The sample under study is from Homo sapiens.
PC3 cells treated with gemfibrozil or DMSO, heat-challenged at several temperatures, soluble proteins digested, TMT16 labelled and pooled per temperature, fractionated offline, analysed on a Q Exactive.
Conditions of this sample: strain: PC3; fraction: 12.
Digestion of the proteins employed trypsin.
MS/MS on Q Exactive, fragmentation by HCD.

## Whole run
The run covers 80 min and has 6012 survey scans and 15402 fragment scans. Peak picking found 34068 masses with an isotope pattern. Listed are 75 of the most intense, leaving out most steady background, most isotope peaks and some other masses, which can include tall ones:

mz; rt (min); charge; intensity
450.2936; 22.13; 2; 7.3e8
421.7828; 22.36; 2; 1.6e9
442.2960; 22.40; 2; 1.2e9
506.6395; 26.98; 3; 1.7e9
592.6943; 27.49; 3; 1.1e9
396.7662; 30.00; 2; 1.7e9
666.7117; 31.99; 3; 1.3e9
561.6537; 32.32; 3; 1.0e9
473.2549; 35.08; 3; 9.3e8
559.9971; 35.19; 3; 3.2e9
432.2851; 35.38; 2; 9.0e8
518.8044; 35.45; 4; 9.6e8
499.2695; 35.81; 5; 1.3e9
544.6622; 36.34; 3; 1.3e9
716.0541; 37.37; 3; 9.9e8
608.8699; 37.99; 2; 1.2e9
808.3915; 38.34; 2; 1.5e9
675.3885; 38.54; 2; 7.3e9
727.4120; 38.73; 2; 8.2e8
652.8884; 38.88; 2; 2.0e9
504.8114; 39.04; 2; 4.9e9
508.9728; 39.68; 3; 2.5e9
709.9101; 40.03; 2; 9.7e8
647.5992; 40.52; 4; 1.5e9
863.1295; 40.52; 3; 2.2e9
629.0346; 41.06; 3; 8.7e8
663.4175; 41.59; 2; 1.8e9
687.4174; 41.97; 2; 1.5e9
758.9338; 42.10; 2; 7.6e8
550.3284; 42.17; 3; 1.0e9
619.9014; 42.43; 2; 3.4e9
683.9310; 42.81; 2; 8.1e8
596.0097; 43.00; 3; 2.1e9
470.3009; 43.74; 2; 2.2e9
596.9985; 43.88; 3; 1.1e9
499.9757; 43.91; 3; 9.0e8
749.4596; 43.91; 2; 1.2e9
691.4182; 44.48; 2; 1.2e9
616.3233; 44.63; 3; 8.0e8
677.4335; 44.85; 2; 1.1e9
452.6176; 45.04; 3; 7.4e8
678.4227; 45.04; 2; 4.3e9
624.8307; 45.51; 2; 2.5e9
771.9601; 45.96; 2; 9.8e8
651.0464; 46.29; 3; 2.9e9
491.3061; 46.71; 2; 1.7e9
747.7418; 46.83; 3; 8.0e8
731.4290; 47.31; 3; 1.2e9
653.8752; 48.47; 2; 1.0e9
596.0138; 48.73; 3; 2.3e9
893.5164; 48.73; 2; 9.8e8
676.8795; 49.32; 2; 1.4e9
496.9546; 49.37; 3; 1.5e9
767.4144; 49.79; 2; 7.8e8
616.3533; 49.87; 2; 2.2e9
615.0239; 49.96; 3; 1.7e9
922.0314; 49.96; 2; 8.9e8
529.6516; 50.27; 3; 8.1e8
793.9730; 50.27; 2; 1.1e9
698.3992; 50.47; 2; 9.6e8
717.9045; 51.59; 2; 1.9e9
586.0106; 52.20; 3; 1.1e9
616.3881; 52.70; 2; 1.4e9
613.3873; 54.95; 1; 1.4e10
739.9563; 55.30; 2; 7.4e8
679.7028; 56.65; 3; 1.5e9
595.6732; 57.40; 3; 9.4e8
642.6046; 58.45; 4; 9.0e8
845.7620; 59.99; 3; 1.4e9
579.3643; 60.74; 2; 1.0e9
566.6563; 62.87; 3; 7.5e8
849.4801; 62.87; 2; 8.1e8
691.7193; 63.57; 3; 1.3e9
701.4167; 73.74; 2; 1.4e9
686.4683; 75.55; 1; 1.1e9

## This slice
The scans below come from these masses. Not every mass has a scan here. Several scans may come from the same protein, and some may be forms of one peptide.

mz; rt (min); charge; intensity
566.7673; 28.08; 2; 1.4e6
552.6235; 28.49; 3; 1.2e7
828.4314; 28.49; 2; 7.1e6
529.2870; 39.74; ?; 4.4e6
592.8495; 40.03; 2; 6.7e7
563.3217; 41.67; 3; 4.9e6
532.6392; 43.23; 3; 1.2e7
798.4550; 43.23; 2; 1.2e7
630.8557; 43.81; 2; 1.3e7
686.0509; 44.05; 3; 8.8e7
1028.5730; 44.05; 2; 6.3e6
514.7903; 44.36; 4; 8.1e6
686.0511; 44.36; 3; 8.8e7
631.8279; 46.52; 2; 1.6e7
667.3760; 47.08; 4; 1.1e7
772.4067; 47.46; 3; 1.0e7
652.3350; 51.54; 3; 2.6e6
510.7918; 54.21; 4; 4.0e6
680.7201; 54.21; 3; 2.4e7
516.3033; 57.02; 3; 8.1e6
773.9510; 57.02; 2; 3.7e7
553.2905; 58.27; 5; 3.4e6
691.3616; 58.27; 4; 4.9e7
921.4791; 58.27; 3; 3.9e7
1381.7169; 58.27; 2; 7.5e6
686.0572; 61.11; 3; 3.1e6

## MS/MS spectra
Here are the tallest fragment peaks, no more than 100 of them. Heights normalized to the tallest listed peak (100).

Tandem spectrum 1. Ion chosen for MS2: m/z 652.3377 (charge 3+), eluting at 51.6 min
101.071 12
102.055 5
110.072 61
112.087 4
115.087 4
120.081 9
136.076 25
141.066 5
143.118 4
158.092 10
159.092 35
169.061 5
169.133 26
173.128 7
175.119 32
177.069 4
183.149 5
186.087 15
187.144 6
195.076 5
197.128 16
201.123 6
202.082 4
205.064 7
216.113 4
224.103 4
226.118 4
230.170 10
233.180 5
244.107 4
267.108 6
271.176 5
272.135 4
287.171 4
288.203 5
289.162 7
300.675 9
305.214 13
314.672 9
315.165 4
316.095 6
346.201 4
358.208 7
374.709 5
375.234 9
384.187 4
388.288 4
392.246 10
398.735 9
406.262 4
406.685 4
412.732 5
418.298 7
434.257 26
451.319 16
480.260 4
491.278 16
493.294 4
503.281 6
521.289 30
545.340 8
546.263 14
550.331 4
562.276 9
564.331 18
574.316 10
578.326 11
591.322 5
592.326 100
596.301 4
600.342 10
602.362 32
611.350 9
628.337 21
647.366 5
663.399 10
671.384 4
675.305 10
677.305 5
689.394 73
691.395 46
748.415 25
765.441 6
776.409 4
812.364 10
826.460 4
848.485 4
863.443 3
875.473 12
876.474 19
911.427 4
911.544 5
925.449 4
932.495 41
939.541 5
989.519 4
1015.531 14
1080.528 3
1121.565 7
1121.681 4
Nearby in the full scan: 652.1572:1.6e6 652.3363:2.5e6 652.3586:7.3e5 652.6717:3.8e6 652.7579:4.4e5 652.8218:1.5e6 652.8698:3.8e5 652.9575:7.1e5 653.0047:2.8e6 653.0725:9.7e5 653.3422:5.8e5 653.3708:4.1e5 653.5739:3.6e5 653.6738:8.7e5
Annotated peaks: 101.071 imm. Q, 102.055 imm. E, 112.087 imm. R-NH3, 158.092 y1-NH3, 159.092 imm. W, 173.128 int LS-CO, 175.119 y1, 177.069 int M[Oxidation]G-CO, 186.087 int GQ, 201.123 int LS, 202.082 int SGG, 205.064 int M[Oxidation]G, 216.113 int GW-CO, 244.107 int GW, 271.176 y2-NH3, 288.203 y2, 305.214 cleaved tag, 315.165 int SAVG, 358.208 y3-NH3, 375.234 y3, 406.262 a1, 434.257 b1, 493.294 a2, 503.281 b2-H2O, 521.289 b2, 545.340 y5, 564.331 a3, 574.316 b3-H2O, 592.326 b3, 602.362 y6, 663.399 a4, 671.384 y7-H2O, 689.394 y7, 691.395 b4, 748.415 b5, 875.473 y8, 876.474 b6, 932.495 y9, 1015.531 y10-CH4SO, 1080.528 b8
Shortlist:
- [TMTpro]-ESAVGQM[Oxidation]GWSGGLSLR: almost certain, 99%

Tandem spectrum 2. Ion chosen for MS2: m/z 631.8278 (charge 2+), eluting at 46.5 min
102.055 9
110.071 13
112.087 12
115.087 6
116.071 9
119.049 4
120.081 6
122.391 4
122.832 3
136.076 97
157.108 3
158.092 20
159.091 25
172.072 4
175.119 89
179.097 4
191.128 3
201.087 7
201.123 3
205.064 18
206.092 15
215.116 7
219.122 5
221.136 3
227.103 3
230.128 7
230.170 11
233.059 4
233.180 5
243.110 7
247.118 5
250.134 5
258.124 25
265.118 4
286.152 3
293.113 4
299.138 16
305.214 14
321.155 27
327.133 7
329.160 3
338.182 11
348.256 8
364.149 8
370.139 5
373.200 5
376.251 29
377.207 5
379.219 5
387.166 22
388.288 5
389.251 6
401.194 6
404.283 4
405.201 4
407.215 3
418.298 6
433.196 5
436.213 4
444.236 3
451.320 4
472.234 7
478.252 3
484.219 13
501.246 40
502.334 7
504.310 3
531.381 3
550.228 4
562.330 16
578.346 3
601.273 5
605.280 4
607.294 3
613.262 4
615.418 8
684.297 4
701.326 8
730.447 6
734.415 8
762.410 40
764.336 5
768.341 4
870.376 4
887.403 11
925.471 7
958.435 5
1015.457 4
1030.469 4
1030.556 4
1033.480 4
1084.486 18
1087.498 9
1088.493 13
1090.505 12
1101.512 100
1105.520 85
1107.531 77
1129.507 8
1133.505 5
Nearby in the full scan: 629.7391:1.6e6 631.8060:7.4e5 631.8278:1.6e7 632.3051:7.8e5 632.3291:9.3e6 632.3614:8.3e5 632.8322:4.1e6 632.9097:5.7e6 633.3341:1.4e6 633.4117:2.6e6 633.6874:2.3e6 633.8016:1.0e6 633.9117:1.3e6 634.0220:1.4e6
Annotated peaks: 102.055 imm. E, 112.087 imm. R-NH3, 136.076 imm. Y, 157.108 y1-H2O, 158.092 y1-NH3, 159.091 imm. W, 175.119 y1, 305.214 cleaved tag, 321.155 y2-NH3, 338.182 y2, 348.256 a1, 364.149 int AEY, 376.251 b1, 387.166 int WAE, 484.219 y3-NH3, 501.246 y3, 550.228 int WAEY, 562.330 b2, 613.262 y4-NH3, 684.297 y5-NH3, 701.326 y5, 734.415 a4, 762.410 b4, 870.376 y6-NH3, 887.403 y6, 925.471 b5
Shortlist:
- [TMTpro]-AWAEYYR: highly likely, 95%

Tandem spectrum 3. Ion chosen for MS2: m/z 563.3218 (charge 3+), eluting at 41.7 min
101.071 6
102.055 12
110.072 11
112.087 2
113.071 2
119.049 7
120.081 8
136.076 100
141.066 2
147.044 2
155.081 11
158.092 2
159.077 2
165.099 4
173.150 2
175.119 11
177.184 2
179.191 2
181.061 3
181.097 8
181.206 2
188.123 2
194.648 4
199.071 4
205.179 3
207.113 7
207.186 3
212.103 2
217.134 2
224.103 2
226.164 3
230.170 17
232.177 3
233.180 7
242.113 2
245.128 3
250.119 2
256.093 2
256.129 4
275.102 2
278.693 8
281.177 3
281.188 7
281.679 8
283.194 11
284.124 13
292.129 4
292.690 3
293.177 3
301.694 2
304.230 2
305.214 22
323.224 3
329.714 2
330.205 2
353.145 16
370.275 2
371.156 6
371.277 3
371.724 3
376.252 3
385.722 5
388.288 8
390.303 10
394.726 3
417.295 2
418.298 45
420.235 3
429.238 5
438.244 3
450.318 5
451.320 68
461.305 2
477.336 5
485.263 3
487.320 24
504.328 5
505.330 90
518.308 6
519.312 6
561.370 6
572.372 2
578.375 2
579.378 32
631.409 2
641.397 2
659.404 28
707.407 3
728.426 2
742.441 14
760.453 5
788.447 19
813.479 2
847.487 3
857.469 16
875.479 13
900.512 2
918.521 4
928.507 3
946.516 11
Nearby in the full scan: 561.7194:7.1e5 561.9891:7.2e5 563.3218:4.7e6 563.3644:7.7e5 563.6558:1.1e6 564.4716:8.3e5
Annotated peaks: 101.071 imm. Q, 102.055 imm. E, 136.076 imm. Y, 141.066 int SA-H2O, 155.081 int PG, 159.077 int SA, 224.103 int SPG-H2O, 226.164 y1++, 242.113 int SPG, 281.679 y2-NH3++, 284.124 int PGE, 292.129 int YQ, 305.214 cleaved tag, 371.156 int SPGE, 371.724 y3++, 390.303 a1, 418.298 b1, 451.320 y1, 477.336 a2, 487.320 b2-H2O, 505.330 b2, 561.370 y2-H2O, 579.378 y2, 631.409 a4, 641.397 b4-H2O, 659.404 b4, 742.441 y3, 760.453 a5, 788.447 b5, 813.479 y4, 847.487 a6, 857.469 b6-H2O, 875.479 b6, 900.512 y5, 918.521 a7, 928.507 b7-H2O, 946.516 b7
Shortlist:
- [TMTpro]-LSPGESAYQK[TMTpro]: almost certain, 99%

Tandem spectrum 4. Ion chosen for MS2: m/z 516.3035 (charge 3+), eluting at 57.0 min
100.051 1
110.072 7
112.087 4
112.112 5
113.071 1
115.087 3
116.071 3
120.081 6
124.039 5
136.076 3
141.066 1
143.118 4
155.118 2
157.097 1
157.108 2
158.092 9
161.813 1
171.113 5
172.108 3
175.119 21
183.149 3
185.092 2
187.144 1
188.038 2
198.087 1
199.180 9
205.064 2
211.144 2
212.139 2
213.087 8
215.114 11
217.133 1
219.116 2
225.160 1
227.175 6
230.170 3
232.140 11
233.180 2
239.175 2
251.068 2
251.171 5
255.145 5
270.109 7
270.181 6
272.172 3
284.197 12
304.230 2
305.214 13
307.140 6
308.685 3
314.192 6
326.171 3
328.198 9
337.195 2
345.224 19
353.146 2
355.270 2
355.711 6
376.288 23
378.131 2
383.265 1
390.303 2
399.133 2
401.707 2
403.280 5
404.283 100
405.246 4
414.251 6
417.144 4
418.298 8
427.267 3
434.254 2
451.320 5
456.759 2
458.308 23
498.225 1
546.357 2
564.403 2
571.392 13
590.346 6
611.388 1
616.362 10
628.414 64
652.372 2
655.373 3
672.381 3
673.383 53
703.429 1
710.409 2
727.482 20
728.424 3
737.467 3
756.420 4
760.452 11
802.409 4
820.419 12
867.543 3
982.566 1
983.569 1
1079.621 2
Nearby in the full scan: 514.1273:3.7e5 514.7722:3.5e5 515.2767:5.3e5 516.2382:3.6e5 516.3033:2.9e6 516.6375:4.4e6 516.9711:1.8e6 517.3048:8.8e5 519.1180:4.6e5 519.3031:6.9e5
Annotated peaks: 112.087 imm. R-NH3, 143.118 int GL-CO, 157.097 int VG, 157.108 y1-H2O, 158.092 y1-NH3, 171.113 int GL, 175.119 y1, 185.092 int PD-CO, 199.180 int LI-CO, 205.064 int GM[Oxidation], 213.087 int PD, 215.114 y2-NH3, 227.175 int LI, 232.140 y2, 270.109 int PDG, 270.181 int VGL, 284.197 int GLI, 305.214 cleaved tag, 328.198 y3-NH3, 345.224 y3, 376.288 a1, 383.265 int VGLI, 404.283 b1, 417.144 int PDGM[Oxidation], 458.308 y4, 571.392 y5, 611.388 y6-NH3, 616.362 b3, 628.414 y6, 655.373 b4-H2O, 673.383 b4, 727.482 y7, 756.420 b5-CH4SO, 802.409 b5-H2O, 820.419 b5, 867.543 y9-CH4SO, 982.566 y10-CH4SO, 983.569 y10-CH4SO iso1, 1079.621 y11-CH4SO
Shortlist:
- [TMTpro]-VPDGM[Oxidation]VGLIIGR: almost certain, 99%

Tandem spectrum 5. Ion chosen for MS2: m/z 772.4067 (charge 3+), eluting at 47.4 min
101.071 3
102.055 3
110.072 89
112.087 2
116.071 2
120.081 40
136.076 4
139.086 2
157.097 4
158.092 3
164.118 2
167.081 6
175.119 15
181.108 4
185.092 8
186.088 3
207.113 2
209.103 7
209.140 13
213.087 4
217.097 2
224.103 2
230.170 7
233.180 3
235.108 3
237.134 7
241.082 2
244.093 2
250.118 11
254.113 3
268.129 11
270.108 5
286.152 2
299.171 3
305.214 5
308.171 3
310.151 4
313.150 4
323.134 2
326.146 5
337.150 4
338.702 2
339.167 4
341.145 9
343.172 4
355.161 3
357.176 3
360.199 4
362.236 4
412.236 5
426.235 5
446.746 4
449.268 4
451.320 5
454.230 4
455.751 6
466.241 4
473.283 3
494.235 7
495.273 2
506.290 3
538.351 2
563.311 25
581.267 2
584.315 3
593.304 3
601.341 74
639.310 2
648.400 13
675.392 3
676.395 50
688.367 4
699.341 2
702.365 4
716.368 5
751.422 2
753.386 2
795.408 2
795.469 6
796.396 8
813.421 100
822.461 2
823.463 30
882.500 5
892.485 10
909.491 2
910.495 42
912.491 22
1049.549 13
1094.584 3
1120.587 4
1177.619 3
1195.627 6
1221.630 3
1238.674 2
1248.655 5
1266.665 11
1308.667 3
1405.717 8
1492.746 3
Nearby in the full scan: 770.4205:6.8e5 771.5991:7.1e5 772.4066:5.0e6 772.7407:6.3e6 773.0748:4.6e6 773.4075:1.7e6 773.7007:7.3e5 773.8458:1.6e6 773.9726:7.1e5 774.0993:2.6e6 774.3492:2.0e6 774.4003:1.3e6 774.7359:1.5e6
Annotated peaks: 101.071 imm. Q, 110.072 imm. H, 112.087 imm. R-NH3, 120.081 imm. F, 157.097 int SP-CO, 158.092 y1-NH3, 167.081 int SP-H2O, 175.119 y1, 181.108 int AH-CO, 185.092 int SP, 186.088 int GQ, 207.113 int FS-CO, 209.103 int AH, 209.140 int HV-CO, 213.087 int PD, 217.097 int FS-H2O, 235.108 int FS, 237.134 int HV, 244.093 int DGA, 270.108 int PDG, 286.152 y2-NH3, 299.171 int LGQ, 305.214 cleaved tag, 308.171 int AHV, 310.151 int TAH, 341.145 int PDGA, 343.172 y3-NH3, 357.176 int PSTA, 360.199 y3, 362.236 b1, 449.268 b2, 454.230 int PDGAL, 473.283 y4, 494.235 int PSTAH, 506.290 b3, 563.311 b4, 584.315 y6-NH3, 593.304 int PSTAHV, 601.341 y6, 648.400 a5, 676.395 b5, 699.341 y7-NH3, 702.365 b12++, 716.368 y7, 795.408 y8-H2O, 795.469 a6, 796.396 y8-NH3, 813.421 y8, 823.463 b6, 882.500 a7, 892.485 b7-H2O, 910.495 b7, 912.491 y9, 1049.549 y10, 1094.584 b9, 1120.587 y11, 1177.619 b10-H2O, 1195.627 b10, 1221.630 y12, 1238.674 a11, 1248.655 b11-H2O, 1266.665 b11, 1308.667 y13, 1405.717 y14, 1492.746 y15
Shortlist:
- [TMTpro]-GSGGLFSPSTAHVPDGALGQR: almost certain, 99%

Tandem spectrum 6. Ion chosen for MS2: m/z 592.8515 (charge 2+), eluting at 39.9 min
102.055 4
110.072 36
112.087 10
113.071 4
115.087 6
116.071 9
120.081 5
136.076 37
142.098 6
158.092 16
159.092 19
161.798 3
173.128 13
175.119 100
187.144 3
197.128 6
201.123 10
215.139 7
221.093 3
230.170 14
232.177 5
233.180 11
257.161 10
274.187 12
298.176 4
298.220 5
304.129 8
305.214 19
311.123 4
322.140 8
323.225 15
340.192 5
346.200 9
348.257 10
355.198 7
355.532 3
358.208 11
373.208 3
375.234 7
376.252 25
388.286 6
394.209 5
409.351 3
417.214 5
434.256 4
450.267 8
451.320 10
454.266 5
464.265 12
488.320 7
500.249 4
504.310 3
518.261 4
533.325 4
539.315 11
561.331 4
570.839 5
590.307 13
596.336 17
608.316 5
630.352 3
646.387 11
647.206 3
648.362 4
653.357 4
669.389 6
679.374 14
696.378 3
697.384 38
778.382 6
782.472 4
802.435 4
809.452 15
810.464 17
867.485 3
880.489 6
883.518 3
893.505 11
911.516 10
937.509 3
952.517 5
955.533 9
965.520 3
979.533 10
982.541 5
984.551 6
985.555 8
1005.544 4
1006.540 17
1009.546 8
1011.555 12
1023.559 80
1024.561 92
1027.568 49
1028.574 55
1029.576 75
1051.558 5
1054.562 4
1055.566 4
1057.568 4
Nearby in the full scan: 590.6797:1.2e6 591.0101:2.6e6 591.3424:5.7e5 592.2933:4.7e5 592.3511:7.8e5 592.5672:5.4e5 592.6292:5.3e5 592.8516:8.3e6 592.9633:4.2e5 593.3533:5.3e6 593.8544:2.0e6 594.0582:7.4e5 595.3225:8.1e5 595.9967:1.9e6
Annotated peaks: 112.087 imm. R-NH3, 136.076 imm. Y, 158.092 y1-NH3, 175.119 y1, 257.161 y2-NH3, 274.187 y2, 304.129 int YGT-H2O, 305.214 cleaved tag, 322.140 int YGT, 348.257 a1, 358.208 y3-NH3, 373.208 int GTLT, 375.234 y3, 376.252 b1, 488.320 y4, 539.315 b2, 596.336 b3, 646.387 y6, 669.389 a4, 679.374 b4-H2O, 697.384 b4, 782.472 a5, 809.452 y7, 810.464 b5, 883.518 a6, 893.505 b6-H2O, 911.516 b6
Shortlist:
- [TMTpro]-AYGTLTVR: almost certain, 99%

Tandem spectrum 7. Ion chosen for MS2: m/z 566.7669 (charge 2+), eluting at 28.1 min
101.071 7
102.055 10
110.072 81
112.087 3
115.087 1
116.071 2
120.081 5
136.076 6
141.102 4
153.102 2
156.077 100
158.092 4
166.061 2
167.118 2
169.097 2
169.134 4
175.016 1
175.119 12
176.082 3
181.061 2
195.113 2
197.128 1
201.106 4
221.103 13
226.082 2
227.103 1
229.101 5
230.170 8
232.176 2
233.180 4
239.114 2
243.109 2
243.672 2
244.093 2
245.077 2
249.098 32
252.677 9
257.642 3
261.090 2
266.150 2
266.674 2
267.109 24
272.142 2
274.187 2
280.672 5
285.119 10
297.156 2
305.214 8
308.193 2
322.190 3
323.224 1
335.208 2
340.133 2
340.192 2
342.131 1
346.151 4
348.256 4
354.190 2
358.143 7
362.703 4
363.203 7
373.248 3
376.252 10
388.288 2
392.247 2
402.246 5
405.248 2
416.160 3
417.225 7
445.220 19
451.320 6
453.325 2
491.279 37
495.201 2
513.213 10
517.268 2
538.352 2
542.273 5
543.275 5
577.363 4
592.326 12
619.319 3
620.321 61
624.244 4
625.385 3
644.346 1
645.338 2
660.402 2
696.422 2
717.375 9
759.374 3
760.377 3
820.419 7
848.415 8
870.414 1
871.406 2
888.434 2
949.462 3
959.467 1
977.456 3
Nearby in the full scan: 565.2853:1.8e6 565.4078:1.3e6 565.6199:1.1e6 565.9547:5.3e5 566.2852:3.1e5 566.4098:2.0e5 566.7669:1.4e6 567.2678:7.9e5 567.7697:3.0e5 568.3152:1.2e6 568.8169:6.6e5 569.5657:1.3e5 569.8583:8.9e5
Annotated peaks: 102.055 imm. E, 110.072 imm. H, 156.077 y1, 201.106 int PM-CO, 227.103 int EP, 229.101 int PM, 245.077 int DE, 261.090 int ME, 267.109 y2-H2O, 285.119 y2, 305.214 cleaved tag, 340.133 int EPM-H2O, 342.131 int DEP, 348.256 a1, 358.143 int EPM, 376.252 b1, 416.160 y3, 491.279 b2, 495.201 y4-H2O, 513.213 y4, 592.326 a3, 620.321 b3, 624.244 y5-H2O, 717.375 b4, 820.419 a5, 848.415 b5, 949.462 a6, 977.456 b6
Shortlist:
- [TMTpro]-ADEPMEH: almost certain, 99%

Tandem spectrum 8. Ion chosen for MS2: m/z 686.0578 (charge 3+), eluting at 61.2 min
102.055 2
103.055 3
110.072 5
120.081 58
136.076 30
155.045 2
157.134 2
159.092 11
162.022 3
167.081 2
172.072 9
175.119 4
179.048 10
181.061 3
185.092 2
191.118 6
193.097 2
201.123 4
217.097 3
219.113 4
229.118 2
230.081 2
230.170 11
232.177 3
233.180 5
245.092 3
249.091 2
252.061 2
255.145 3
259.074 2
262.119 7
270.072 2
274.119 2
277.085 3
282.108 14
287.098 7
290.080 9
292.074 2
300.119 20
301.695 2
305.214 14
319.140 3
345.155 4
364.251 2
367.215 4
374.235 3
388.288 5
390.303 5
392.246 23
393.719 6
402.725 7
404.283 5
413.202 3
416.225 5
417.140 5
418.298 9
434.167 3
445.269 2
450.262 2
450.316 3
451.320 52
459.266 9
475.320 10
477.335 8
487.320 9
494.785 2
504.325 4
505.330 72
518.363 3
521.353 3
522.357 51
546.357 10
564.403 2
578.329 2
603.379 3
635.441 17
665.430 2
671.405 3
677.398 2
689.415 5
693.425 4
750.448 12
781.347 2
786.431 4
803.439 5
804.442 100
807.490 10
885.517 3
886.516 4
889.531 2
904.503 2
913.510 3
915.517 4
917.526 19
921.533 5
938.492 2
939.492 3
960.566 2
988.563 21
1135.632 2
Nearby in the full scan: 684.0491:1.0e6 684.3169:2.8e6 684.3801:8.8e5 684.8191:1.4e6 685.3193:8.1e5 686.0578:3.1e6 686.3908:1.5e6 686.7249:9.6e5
Annotated peaks: 120.081 imm. F, 167.081 int PS-H2O, 172.072 int NG, 185.092 int PS, 191.118 int AF-CO, 201.123 int DL-CO, 219.113 int AF, 229.118 int DL, 262.119 int FN, 282.108 int PSD-H2O, 287.098 int NGD, 300.119 int PSD, 305.214 cleaved tag, 319.140 int FNG, 364.251 a1, 392.246 b1, 413.202 int LPSD, 434.167 int FNGD, 451.320 y1, 477.335 a2, 487.320 b2-H2O, 505.330 b2, 522.357 y2, 635.441 y3, 671.405 b4-H2O, 689.415 b4, 786.431 b5-H2O, 804.442 b5, 807.490 y5, 889.531 a6, 904.503 y6-NH3, 917.526 b6, 921.533 y6, 960.566 a7, 988.563 b7, 1135.632 b8
Shortlist:
- [TMTpro]-SLPSDLAFNGDLAK[TMTpro]: almost certain, 99%

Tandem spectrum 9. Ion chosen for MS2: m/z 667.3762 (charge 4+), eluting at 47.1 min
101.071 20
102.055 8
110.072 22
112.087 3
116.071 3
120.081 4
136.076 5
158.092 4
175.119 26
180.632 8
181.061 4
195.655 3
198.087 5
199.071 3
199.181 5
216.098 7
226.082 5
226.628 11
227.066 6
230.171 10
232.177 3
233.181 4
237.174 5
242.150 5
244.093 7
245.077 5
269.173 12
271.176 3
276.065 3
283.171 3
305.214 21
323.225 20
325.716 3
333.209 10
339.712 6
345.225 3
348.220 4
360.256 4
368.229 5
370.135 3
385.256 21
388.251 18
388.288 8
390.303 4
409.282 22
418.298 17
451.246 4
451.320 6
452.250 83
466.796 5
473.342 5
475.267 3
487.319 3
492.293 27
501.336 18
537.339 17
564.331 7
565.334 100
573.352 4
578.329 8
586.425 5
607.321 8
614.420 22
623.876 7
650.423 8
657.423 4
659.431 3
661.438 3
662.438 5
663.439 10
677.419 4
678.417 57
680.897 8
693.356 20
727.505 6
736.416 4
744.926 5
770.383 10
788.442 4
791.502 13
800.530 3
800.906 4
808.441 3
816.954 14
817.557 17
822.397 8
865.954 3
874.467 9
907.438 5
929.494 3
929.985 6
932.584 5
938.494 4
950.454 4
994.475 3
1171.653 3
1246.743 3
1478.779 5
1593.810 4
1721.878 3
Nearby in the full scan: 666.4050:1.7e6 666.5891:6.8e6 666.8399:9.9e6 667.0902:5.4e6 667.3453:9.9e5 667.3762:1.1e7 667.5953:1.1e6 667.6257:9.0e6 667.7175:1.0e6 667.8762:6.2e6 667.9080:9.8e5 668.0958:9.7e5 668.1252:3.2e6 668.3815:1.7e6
Annotated peaks: 101.071 imm. Q, 112.087 imm. R-NH3, 158.092 y1-NH3, 175.119 y1, 198.087 int SQ-H2O, 216.098 int SQ, 242.150 int IQ, 244.093 int QD, 271.176 y2-NH3, 305.214 cleaved tag, 368.229 y3-NH3, 385.256 y3, 409.282 y4++, 452.250 b1, 466.796 y5++, 501.336 b2-CH4SO, 537.339 a2, 565.334 b2, 573.352 y7++, 614.420 b3-CH4SO, 623.876 y8++, 650.423 a3, 678.417 b3, 680.897 y9++, 727.505 b4-CH4SO, 736.416 y10-NH3++, 744.926 y10++, 788.442 y11++, 791.502 b4, 800.530 y4-NH3, 808.441 y12-NH3++, 816.954 y12++, 817.557 y4, 865.954 y13-NH3++, 874.467 y13++, 929.494 y14-H2O++, 929.985 y14-NH3++, 932.584 y5, 938.494 y14++, 1246.743 y8
Shortlist:
- [TMTpro]-M[Oxidation]ILIQDGSQNTNVDK[TMTpro]PLR: almost certain, 99%

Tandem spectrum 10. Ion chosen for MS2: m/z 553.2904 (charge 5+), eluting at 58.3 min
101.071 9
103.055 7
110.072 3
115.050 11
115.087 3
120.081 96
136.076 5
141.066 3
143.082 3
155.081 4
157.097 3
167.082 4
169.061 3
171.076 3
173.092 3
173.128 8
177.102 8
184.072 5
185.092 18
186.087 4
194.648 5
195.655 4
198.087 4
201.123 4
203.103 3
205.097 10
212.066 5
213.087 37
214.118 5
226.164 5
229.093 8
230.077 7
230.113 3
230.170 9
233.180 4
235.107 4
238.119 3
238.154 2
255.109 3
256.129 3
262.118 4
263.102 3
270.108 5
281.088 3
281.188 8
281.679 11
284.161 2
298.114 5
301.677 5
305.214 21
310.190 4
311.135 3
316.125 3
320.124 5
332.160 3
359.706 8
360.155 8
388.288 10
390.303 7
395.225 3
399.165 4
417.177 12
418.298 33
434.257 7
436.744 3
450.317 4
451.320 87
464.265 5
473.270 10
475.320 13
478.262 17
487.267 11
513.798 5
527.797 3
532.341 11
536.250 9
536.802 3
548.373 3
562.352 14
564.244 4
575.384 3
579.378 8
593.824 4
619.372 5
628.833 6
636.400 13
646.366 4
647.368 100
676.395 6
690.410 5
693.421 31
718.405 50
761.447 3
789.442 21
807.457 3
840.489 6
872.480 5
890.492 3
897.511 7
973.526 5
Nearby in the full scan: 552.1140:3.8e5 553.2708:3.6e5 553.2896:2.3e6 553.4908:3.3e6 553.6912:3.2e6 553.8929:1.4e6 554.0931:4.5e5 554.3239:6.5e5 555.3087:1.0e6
Annotated peaks: 101.071 imm. Q, 115.050 int GG, 115.087 int AA-CO, 120.081 imm. F, 143.082 int AA, 155.081 int AT-H2O, 173.092 int AT, 173.128 int TV-CO, 177.102 int FG-CO, 185.092 int PD-CO, 186.087 int GQ, 201.123 int TV, 203.103 int TT, 205.097 int FG, 213.087 int PD, 214.118 int VN, 226.164 y1++, 229.093 int NN, 230.077 int GGD, 235.107 int DF-CO, 262.118 int GFG, 263.102 int DF, 281.679 y2-NH3++, 298.114 int NNS-H2O, 305.214 cleaved tag, 310.190 y3-NH3++, 316.125 int NNS, 320.124 int DFG, 360.155 int PDF, 390.303 a1, 417.177 int PDFG, 418.298 b1, 451.320 y1, 475.320 b2, 532.341 b3, 562.352 y2-NH3, 564.244 int PDFGF, 579.378 y2, 619.372 y3-NH3, 628.833 y9++, 636.400 y3, 647.368 b4, 676.395 y4-NH3, 690.410 a5, 693.421 y4, 718.405 b5, 761.447 a6, 789.442 b6, 840.489 y5, 872.480 b7-H2O, 890.492 b7, 897.511 y6, 973.526 b8-H2O
Shortlist:
- [TMTpro]-IGGDAATTVNNSTPDFGFGGQK[TMTpro]: almost certain, 99%

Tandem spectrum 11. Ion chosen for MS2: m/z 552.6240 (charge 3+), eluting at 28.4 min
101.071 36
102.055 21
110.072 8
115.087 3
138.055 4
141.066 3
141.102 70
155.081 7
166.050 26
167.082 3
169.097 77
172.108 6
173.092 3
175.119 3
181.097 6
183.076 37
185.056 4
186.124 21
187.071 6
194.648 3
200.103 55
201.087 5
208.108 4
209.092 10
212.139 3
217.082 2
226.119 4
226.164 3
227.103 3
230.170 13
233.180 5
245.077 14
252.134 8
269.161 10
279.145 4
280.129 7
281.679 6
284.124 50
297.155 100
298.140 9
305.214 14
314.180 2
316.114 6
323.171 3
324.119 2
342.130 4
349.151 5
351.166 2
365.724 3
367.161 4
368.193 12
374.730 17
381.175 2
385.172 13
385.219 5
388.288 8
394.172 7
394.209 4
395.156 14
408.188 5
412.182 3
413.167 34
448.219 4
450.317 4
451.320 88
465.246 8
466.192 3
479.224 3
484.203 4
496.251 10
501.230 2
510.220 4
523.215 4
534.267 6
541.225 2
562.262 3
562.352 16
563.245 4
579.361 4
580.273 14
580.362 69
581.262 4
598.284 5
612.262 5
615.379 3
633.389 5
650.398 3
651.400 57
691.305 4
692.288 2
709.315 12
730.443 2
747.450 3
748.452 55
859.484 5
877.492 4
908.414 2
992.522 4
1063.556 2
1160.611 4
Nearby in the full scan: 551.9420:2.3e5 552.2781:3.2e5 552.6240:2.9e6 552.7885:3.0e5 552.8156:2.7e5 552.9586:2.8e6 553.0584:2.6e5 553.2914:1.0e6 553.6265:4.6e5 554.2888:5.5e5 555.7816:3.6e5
Annotated peaks: 101.071 imm. Q, 102.055 imm. E, 141.102 int PA-CO, 169.097 int PA, 172.108 a2, 173.092 int AE-CO, 183.076 b2-NH3, 187.071 int AD, 200.103 b2, 201.087 int AE, 209.092 int EP-H2O, 217.082 int DE-CO, 226.119 int QP, 226.164 y1++, 227.103 int EP, 245.077 int DE, 269.161 a3, 279.145 b3-H2O, 280.129 b3-NH3, 281.679 y2-H2O++, 284.124 int PAD, 297.155 b3, 298.140 int EPA, 305.214 cleaved tag, 316.114 int ADE, 324.119 int DEP-H2O, 342.130 int DEP, 351.166 b4-NH3, 365.724 y4-H2O++, 368.193 b4, 374.730 y4++, 394.209 int PAQP, 412.182 int QPAD, 413.167 int PADE, 451.320 y1, 465.246 int PAQPA, 479.224 b5-NH3, 496.251 b5, 510.220 int PADEP, 562.352 y2-H2O, 580.273 int PAQPAD, 580.362 y2, 633.389 y3-H2O, 651.400 y3, 730.443 y4-H2O, 748.452 y4, 859.484 y5-H2O, 877.492 y5, 908.414 b9, 992.522 y6, 1063.556 y7, 1160.611 y8
Shortlist:
- AQPAQPADEPAEK[TMTpro]: almost certain, 99%

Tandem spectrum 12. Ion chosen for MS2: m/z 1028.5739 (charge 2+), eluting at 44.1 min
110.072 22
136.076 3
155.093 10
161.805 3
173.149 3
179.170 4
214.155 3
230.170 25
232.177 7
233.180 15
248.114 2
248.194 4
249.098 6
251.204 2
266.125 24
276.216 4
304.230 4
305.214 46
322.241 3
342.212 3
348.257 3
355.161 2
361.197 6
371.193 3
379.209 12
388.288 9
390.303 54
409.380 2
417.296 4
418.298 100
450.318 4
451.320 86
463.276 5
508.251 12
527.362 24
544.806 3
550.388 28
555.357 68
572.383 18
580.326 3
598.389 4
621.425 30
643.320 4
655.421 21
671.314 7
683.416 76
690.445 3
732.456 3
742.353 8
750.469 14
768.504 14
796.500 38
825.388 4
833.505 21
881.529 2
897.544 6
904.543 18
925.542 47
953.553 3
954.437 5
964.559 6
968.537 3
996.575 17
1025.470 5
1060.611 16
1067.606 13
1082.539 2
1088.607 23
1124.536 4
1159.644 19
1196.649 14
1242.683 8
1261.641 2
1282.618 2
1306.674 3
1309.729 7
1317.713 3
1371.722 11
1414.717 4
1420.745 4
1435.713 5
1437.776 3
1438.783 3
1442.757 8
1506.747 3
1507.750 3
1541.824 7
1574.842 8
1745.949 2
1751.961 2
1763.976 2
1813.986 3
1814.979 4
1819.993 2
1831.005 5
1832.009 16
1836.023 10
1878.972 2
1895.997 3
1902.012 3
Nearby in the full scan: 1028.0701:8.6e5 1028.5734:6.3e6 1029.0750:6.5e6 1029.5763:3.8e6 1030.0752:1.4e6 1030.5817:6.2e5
Annotated peaks: 110.072 imm. H, 136.076 imm. Y, 266.125 int HQ, 305.214 cleaved tag, 371.193 int QIE, 379.209 int HQI, 390.303 a1, 418.298 b1, 451.320 y1, 508.251 int HQIE, 527.362 a2, 544.806 b6++, 550.388 y2, 555.357 b2, 580.326 b7++, 621.425 y3, 655.421 a3, 683.416 b3, 732.456 y4-H2O, 750.469 y4, 768.504 a4, 796.500 b4, 833.505 y5-CH4SO, 897.544 a5, 904.543 y6-CH4SO, 925.542 b5, 968.537 y6, 996.575 parent-CH4SO++, 1060.611 a6, 1067.606 y7-CH4SO, 1088.607 b6, 1159.644 b7, 1196.649 y8-CH4SO, 1242.683 b8-CH4SO, 1306.674 b8, 1309.729 y9-CH4SO, 1371.722 b9-CH4SO, 1435.713 b9, 1442.757 b10-CH4SO, 1506.747 b10, 1507.750 b10 iso1, 1541.824 b11-CH4SO, 1574.842 y11-CH4SO
Shortlist:
- [TMTpro]-IHQIEYAM[Oxidation]EAVK[TMTpro]: almost certain, 99%

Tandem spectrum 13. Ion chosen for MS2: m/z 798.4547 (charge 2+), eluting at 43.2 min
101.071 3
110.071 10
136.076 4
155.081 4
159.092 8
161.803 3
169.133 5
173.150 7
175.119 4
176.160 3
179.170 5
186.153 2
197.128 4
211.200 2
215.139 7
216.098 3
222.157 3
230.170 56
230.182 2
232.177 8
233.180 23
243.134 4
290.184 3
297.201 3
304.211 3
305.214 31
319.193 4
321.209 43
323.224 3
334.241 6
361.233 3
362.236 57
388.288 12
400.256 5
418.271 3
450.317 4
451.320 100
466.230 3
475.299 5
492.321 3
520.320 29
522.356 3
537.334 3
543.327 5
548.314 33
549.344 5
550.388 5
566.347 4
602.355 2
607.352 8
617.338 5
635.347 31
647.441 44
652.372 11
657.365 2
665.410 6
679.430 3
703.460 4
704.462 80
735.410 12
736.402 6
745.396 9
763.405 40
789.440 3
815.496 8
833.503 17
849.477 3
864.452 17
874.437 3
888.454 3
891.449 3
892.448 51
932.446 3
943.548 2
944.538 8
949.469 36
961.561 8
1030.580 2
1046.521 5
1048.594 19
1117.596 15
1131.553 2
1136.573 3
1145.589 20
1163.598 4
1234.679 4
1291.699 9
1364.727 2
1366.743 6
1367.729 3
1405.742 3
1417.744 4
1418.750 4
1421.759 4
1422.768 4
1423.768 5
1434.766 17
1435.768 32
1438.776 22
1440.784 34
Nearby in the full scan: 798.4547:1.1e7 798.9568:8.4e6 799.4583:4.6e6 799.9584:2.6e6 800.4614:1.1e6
Annotated peaks: 101.071 imm. Q, 155.081 int GP, 159.092 imm. W, 169.133 int PV-CO, 197.128 int PV, 216.098 int SQ, 305.214 cleaved tag, 334.241 a1, 362.236 b1, 451.320 y1, 520.320 a2, 548.314 b2, 550.388 y2, 607.352 a3, 617.338 b3-H2O, 635.347 b3, 647.441 y3, 704.462 y4, 735.410 a4, 745.396 b4-H2O, 763.405 b4, 815.496 y5-H2O, 833.503 y5, 864.452 a5, 874.437 b5-H2O, 892.448 b5, 932.446 b6-NH3, 943.548 y6-H2O, 944.538 y6-NH3, 949.469 b6, 961.561 y6, 1030.580 y7-H2O, 1046.521 b7, 1048.594 y7, 1117.596 a8, 1145.589 b8, 1234.679 y8
Shortlist:
- [TMTpro]-GWSQEGPVK[TMTpro]: almost certain, 99%

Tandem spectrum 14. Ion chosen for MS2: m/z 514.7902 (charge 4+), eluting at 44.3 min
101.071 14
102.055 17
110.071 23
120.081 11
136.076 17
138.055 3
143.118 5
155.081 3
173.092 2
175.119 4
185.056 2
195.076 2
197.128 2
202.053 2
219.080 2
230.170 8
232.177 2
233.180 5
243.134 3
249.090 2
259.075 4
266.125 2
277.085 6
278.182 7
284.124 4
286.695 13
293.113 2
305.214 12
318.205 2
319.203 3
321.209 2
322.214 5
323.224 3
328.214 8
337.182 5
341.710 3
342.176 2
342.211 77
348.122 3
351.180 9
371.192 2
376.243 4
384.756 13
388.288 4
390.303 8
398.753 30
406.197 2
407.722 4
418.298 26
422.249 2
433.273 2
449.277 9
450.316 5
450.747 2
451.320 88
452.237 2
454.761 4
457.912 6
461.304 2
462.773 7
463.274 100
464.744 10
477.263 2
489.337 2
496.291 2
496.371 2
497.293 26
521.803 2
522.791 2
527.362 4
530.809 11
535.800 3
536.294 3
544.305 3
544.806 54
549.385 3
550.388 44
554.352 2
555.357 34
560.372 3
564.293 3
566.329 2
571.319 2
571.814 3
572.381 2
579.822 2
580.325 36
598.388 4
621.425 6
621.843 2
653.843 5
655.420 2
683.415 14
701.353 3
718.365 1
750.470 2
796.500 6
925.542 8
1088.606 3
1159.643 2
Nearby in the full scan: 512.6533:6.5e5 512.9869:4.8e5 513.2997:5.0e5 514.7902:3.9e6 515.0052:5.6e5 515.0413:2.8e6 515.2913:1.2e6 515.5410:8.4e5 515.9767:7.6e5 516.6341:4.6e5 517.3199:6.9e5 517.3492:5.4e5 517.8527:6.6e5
Same neutral mass as scan 12, in a different charge state and at about the same time. The peaks in common include that scan's b6, b6++, b7, b7++, y1, y2, y3 and y4.
Annotated peaks: 101.071 imm. Q, 102.055 imm. E, 110.071 imm. H, 136.076 imm. Y, 219.080 int AM[Oxidation], 243.134 int IE, 249.090 int M[Oxidation]E-CO, 259.075 int M[Oxidation]E-H2O, 266.125 int HQ, 277.085 int M[Oxidation]E, 278.182 b2++, 293.113 int EY, 305.214 cleaved tag, 342.211 b3++, 348.122 int AM[Oxidation]E, 371.192 int QIE, 390.303 a1, 398.753 b4++, 406.197 int IEY, 418.298 b1, 451.320 y1, 454.761 b5-NH3++, 463.274 b5++, 527.362 a2, 535.800 b6-H2O++, 536.294 b6-NH3++, 544.806 b6++, 550.388 y2, 555.357 b2, 571.319 b7-H2O++, 571.814 b7-NH3++, 580.325 b7++, 621.425 y3, 653.843 b8++, 655.420 a3, 683.415 b3, 718.365 b9++, 750.470 y4, 796.500 b4, 925.542 b5, 1088.606 b6, 1159.643 b7
Shortlist:
- [TMTpro]-IHQIEYAM[Oxidation]EAVK[TMTpro]: almost certain, 99%

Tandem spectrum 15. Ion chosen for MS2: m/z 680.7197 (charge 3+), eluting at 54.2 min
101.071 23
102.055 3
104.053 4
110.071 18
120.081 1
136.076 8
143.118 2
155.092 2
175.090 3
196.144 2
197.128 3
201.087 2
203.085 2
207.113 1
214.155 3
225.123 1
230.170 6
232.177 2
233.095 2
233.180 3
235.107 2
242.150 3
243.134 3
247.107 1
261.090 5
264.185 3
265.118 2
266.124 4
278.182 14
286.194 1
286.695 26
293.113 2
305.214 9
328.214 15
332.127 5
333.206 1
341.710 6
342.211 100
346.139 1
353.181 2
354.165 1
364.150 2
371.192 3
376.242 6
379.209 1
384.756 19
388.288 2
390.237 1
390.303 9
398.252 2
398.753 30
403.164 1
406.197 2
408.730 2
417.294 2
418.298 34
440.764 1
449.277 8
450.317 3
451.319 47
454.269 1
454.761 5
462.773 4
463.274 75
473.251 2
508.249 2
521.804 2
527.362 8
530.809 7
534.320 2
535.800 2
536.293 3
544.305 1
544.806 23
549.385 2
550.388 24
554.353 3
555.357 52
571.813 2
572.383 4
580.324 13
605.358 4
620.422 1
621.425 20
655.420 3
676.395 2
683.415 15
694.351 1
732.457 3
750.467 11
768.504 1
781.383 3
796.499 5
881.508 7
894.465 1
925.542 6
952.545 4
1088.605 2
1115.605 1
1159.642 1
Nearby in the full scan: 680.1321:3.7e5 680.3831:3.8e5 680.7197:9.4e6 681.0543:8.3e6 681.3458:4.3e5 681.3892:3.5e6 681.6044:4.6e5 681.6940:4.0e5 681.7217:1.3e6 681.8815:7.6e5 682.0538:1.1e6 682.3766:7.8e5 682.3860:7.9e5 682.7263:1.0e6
Compared with scan 14, the neutral mass is about 15.99 Da lighter. Recurring here: that scan's b6, b6++, b7, b7++, y1, y2, y3 and y4.
Annotated peaks: 101.071 imm. Q, 102.055 imm. E, 104.053 imm. M, 110.071 imm. H, 136.076 imm. Y, 175.090 int AM-CO, 201.087 int EA, 203.085 int AM, 207.113 int YA-CO, 214.155 int QI-CO, 225.123 int IE-H2O, 233.095 int ME-CO, 235.107 int YA, 242.150 int QI, 243.134 int IE, 261.090 int ME, 265.118 int EY-CO, 266.124 int HQ, 278.182 b2++, 293.113 int EY, 305.214 cleaved tag, 332.127 int AME, 333.206 b3-H2O++, 342.211 b3++, 346.139 int EYA-H2O, 353.181 int QIE-H2O, 364.150 int EYA, 371.192 int QIE, 379.209 int HQI, 390.237 b4-NH3++, 390.303 a1, 398.753 b4++, 403.164 int AMEA, 406.197 int IEY, 418.298 b1, 451.319 y1, 454.269 b5-H2O++, 454.761 b5-NH3++, 463.274 b5++, 508.249 int HQIE, 527.362 a2, 535.800 b6-H2O++, 536.293 b6-NH3++, 544.806 b6++, 550.388 y2, 555.357 b2, 571.813 b7-NH3++, 580.324 b7++, 621.425 y3, 655.420 a3, 683.415 b3, 732.457 y4-H2O, 750.467 y4, 768.504 a4, 796.499 b4, 881.508 y5, 925.542 b5, 952.545 y6, 1088.605 b6, 1115.605 y7, 1159.642 b7
Shortlist:
- [TMTpro]-IHQIEYAMEAVK[TMTpro]: almost certain, 99%

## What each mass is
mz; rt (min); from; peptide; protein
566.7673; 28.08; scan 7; [TMTpro]-ADEPMEH; PSMA1
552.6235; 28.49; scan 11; AQPAQPADEPAEK[TMTpro]; PSMA1
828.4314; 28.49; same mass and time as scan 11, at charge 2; AQPAQPADEPAEK[TMTpro]; PSMA1
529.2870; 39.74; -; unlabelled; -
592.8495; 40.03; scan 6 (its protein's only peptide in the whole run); [TMTpro]-AYGTLTVR; PANK4 (rests on one peptide)
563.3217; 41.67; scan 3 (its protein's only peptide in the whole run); [TMTpro]-LSPGESAYQK[TMTpro]; PPP1R18 (rests on one peptide)
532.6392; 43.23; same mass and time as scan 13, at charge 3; [TMTpro]-GWSQEGPVK[TMTpro]; TNKS1BP1
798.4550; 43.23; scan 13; [TMTpro]-GWSQEGPVK[TMTpro]; TNKS1BP1
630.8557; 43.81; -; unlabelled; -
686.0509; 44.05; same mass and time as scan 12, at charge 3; [TMTpro]-IHQIEYAM[Oxidation]EAVK[TMTpro]; PSMA1
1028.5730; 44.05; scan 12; [TMTpro]-IHQIEYAM[Oxidation]EAVK[TMTpro]; PSMA1
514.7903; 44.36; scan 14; [TMTpro]-IHQIEYAM[Oxidation]EAVK[TMTpro]; PSMA1
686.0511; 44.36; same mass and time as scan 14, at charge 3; [TMTpro]-IHQIEYAM[Oxidation]EAVK[TMTpro]; PSMA1
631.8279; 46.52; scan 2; [TMTpro]-AWAEYYR; KHSRP (or a close relative)
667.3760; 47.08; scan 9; [TMTpro]-M[Oxidation]ILIQDGSQNTNVDK[TMTpro]PLR; KHSRP
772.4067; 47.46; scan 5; [TMTpro]-GSGGLFSPSTAHVPDGALGQR; TNKS1BP1
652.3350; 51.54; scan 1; [TMTpro]-ESAVGQM[Oxidation]GWSGGLSLR; TNKS1BP1
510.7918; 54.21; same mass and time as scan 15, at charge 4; [TMTpro]-IHQIEYAMEAVK[TMTpro]; PSMA1
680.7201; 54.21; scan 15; [TMTpro]-IHQIEYAMEAVK[TMTpro]; PSMA1
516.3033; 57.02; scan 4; [TMTpro]-VPDGM[Oxidation]VGLIIGR; KHSRP
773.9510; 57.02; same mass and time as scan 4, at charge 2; [TMTpro]-VPDGM[Oxidation]VGLIIGR; KHSRP
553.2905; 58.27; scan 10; [TMTpro]-IGGDAATTVNNSTPDFGFGGQK[TMTpro]; KHSRP
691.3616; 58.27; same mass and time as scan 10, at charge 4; [TMTpro]-IGGDAATTVNNSTPDFGFGGQK[TMTpro]; KHSRP
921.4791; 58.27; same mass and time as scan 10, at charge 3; [TMTpro]-IGGDAATTVNNSTPDFGFGGQK[TMTpro]; KHSRP
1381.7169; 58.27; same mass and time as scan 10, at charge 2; [TMTpro]-IGGDAATTVNNSTPDFGFGGQK[TMTpro]; KHSRP
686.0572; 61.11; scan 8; [TMTpro]-SLPSDLAFNGDLAK[TMTpro]; TNKS1BP1

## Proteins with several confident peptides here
- Scans 1, 5, 8 and 13: 4 peptides of 182 kDa tankyrase-1-binding protein (TNKS1BP1, Q9C0C2). These scans cover residues 219-227, 244-257, 1023-1043 and 1186-1201 of its 1729 residues.
- Scans 2, 4, 9 and 10: 4 peptides of Far upstream element-binding protein 2 (KHSRP, Q92945). These scans cover residues 88-109, 151-162, 267-284 and 677-683 of its 711 residues. 1 of the peptides could also come from a close relative.
- Scans 7, 11, 12, 14 and 15: 3 peptides of Proteasome subunit alpha type-1 (PSMA1, P25786). These scans cover residues 19-30 and 244-263 of its 263 residues.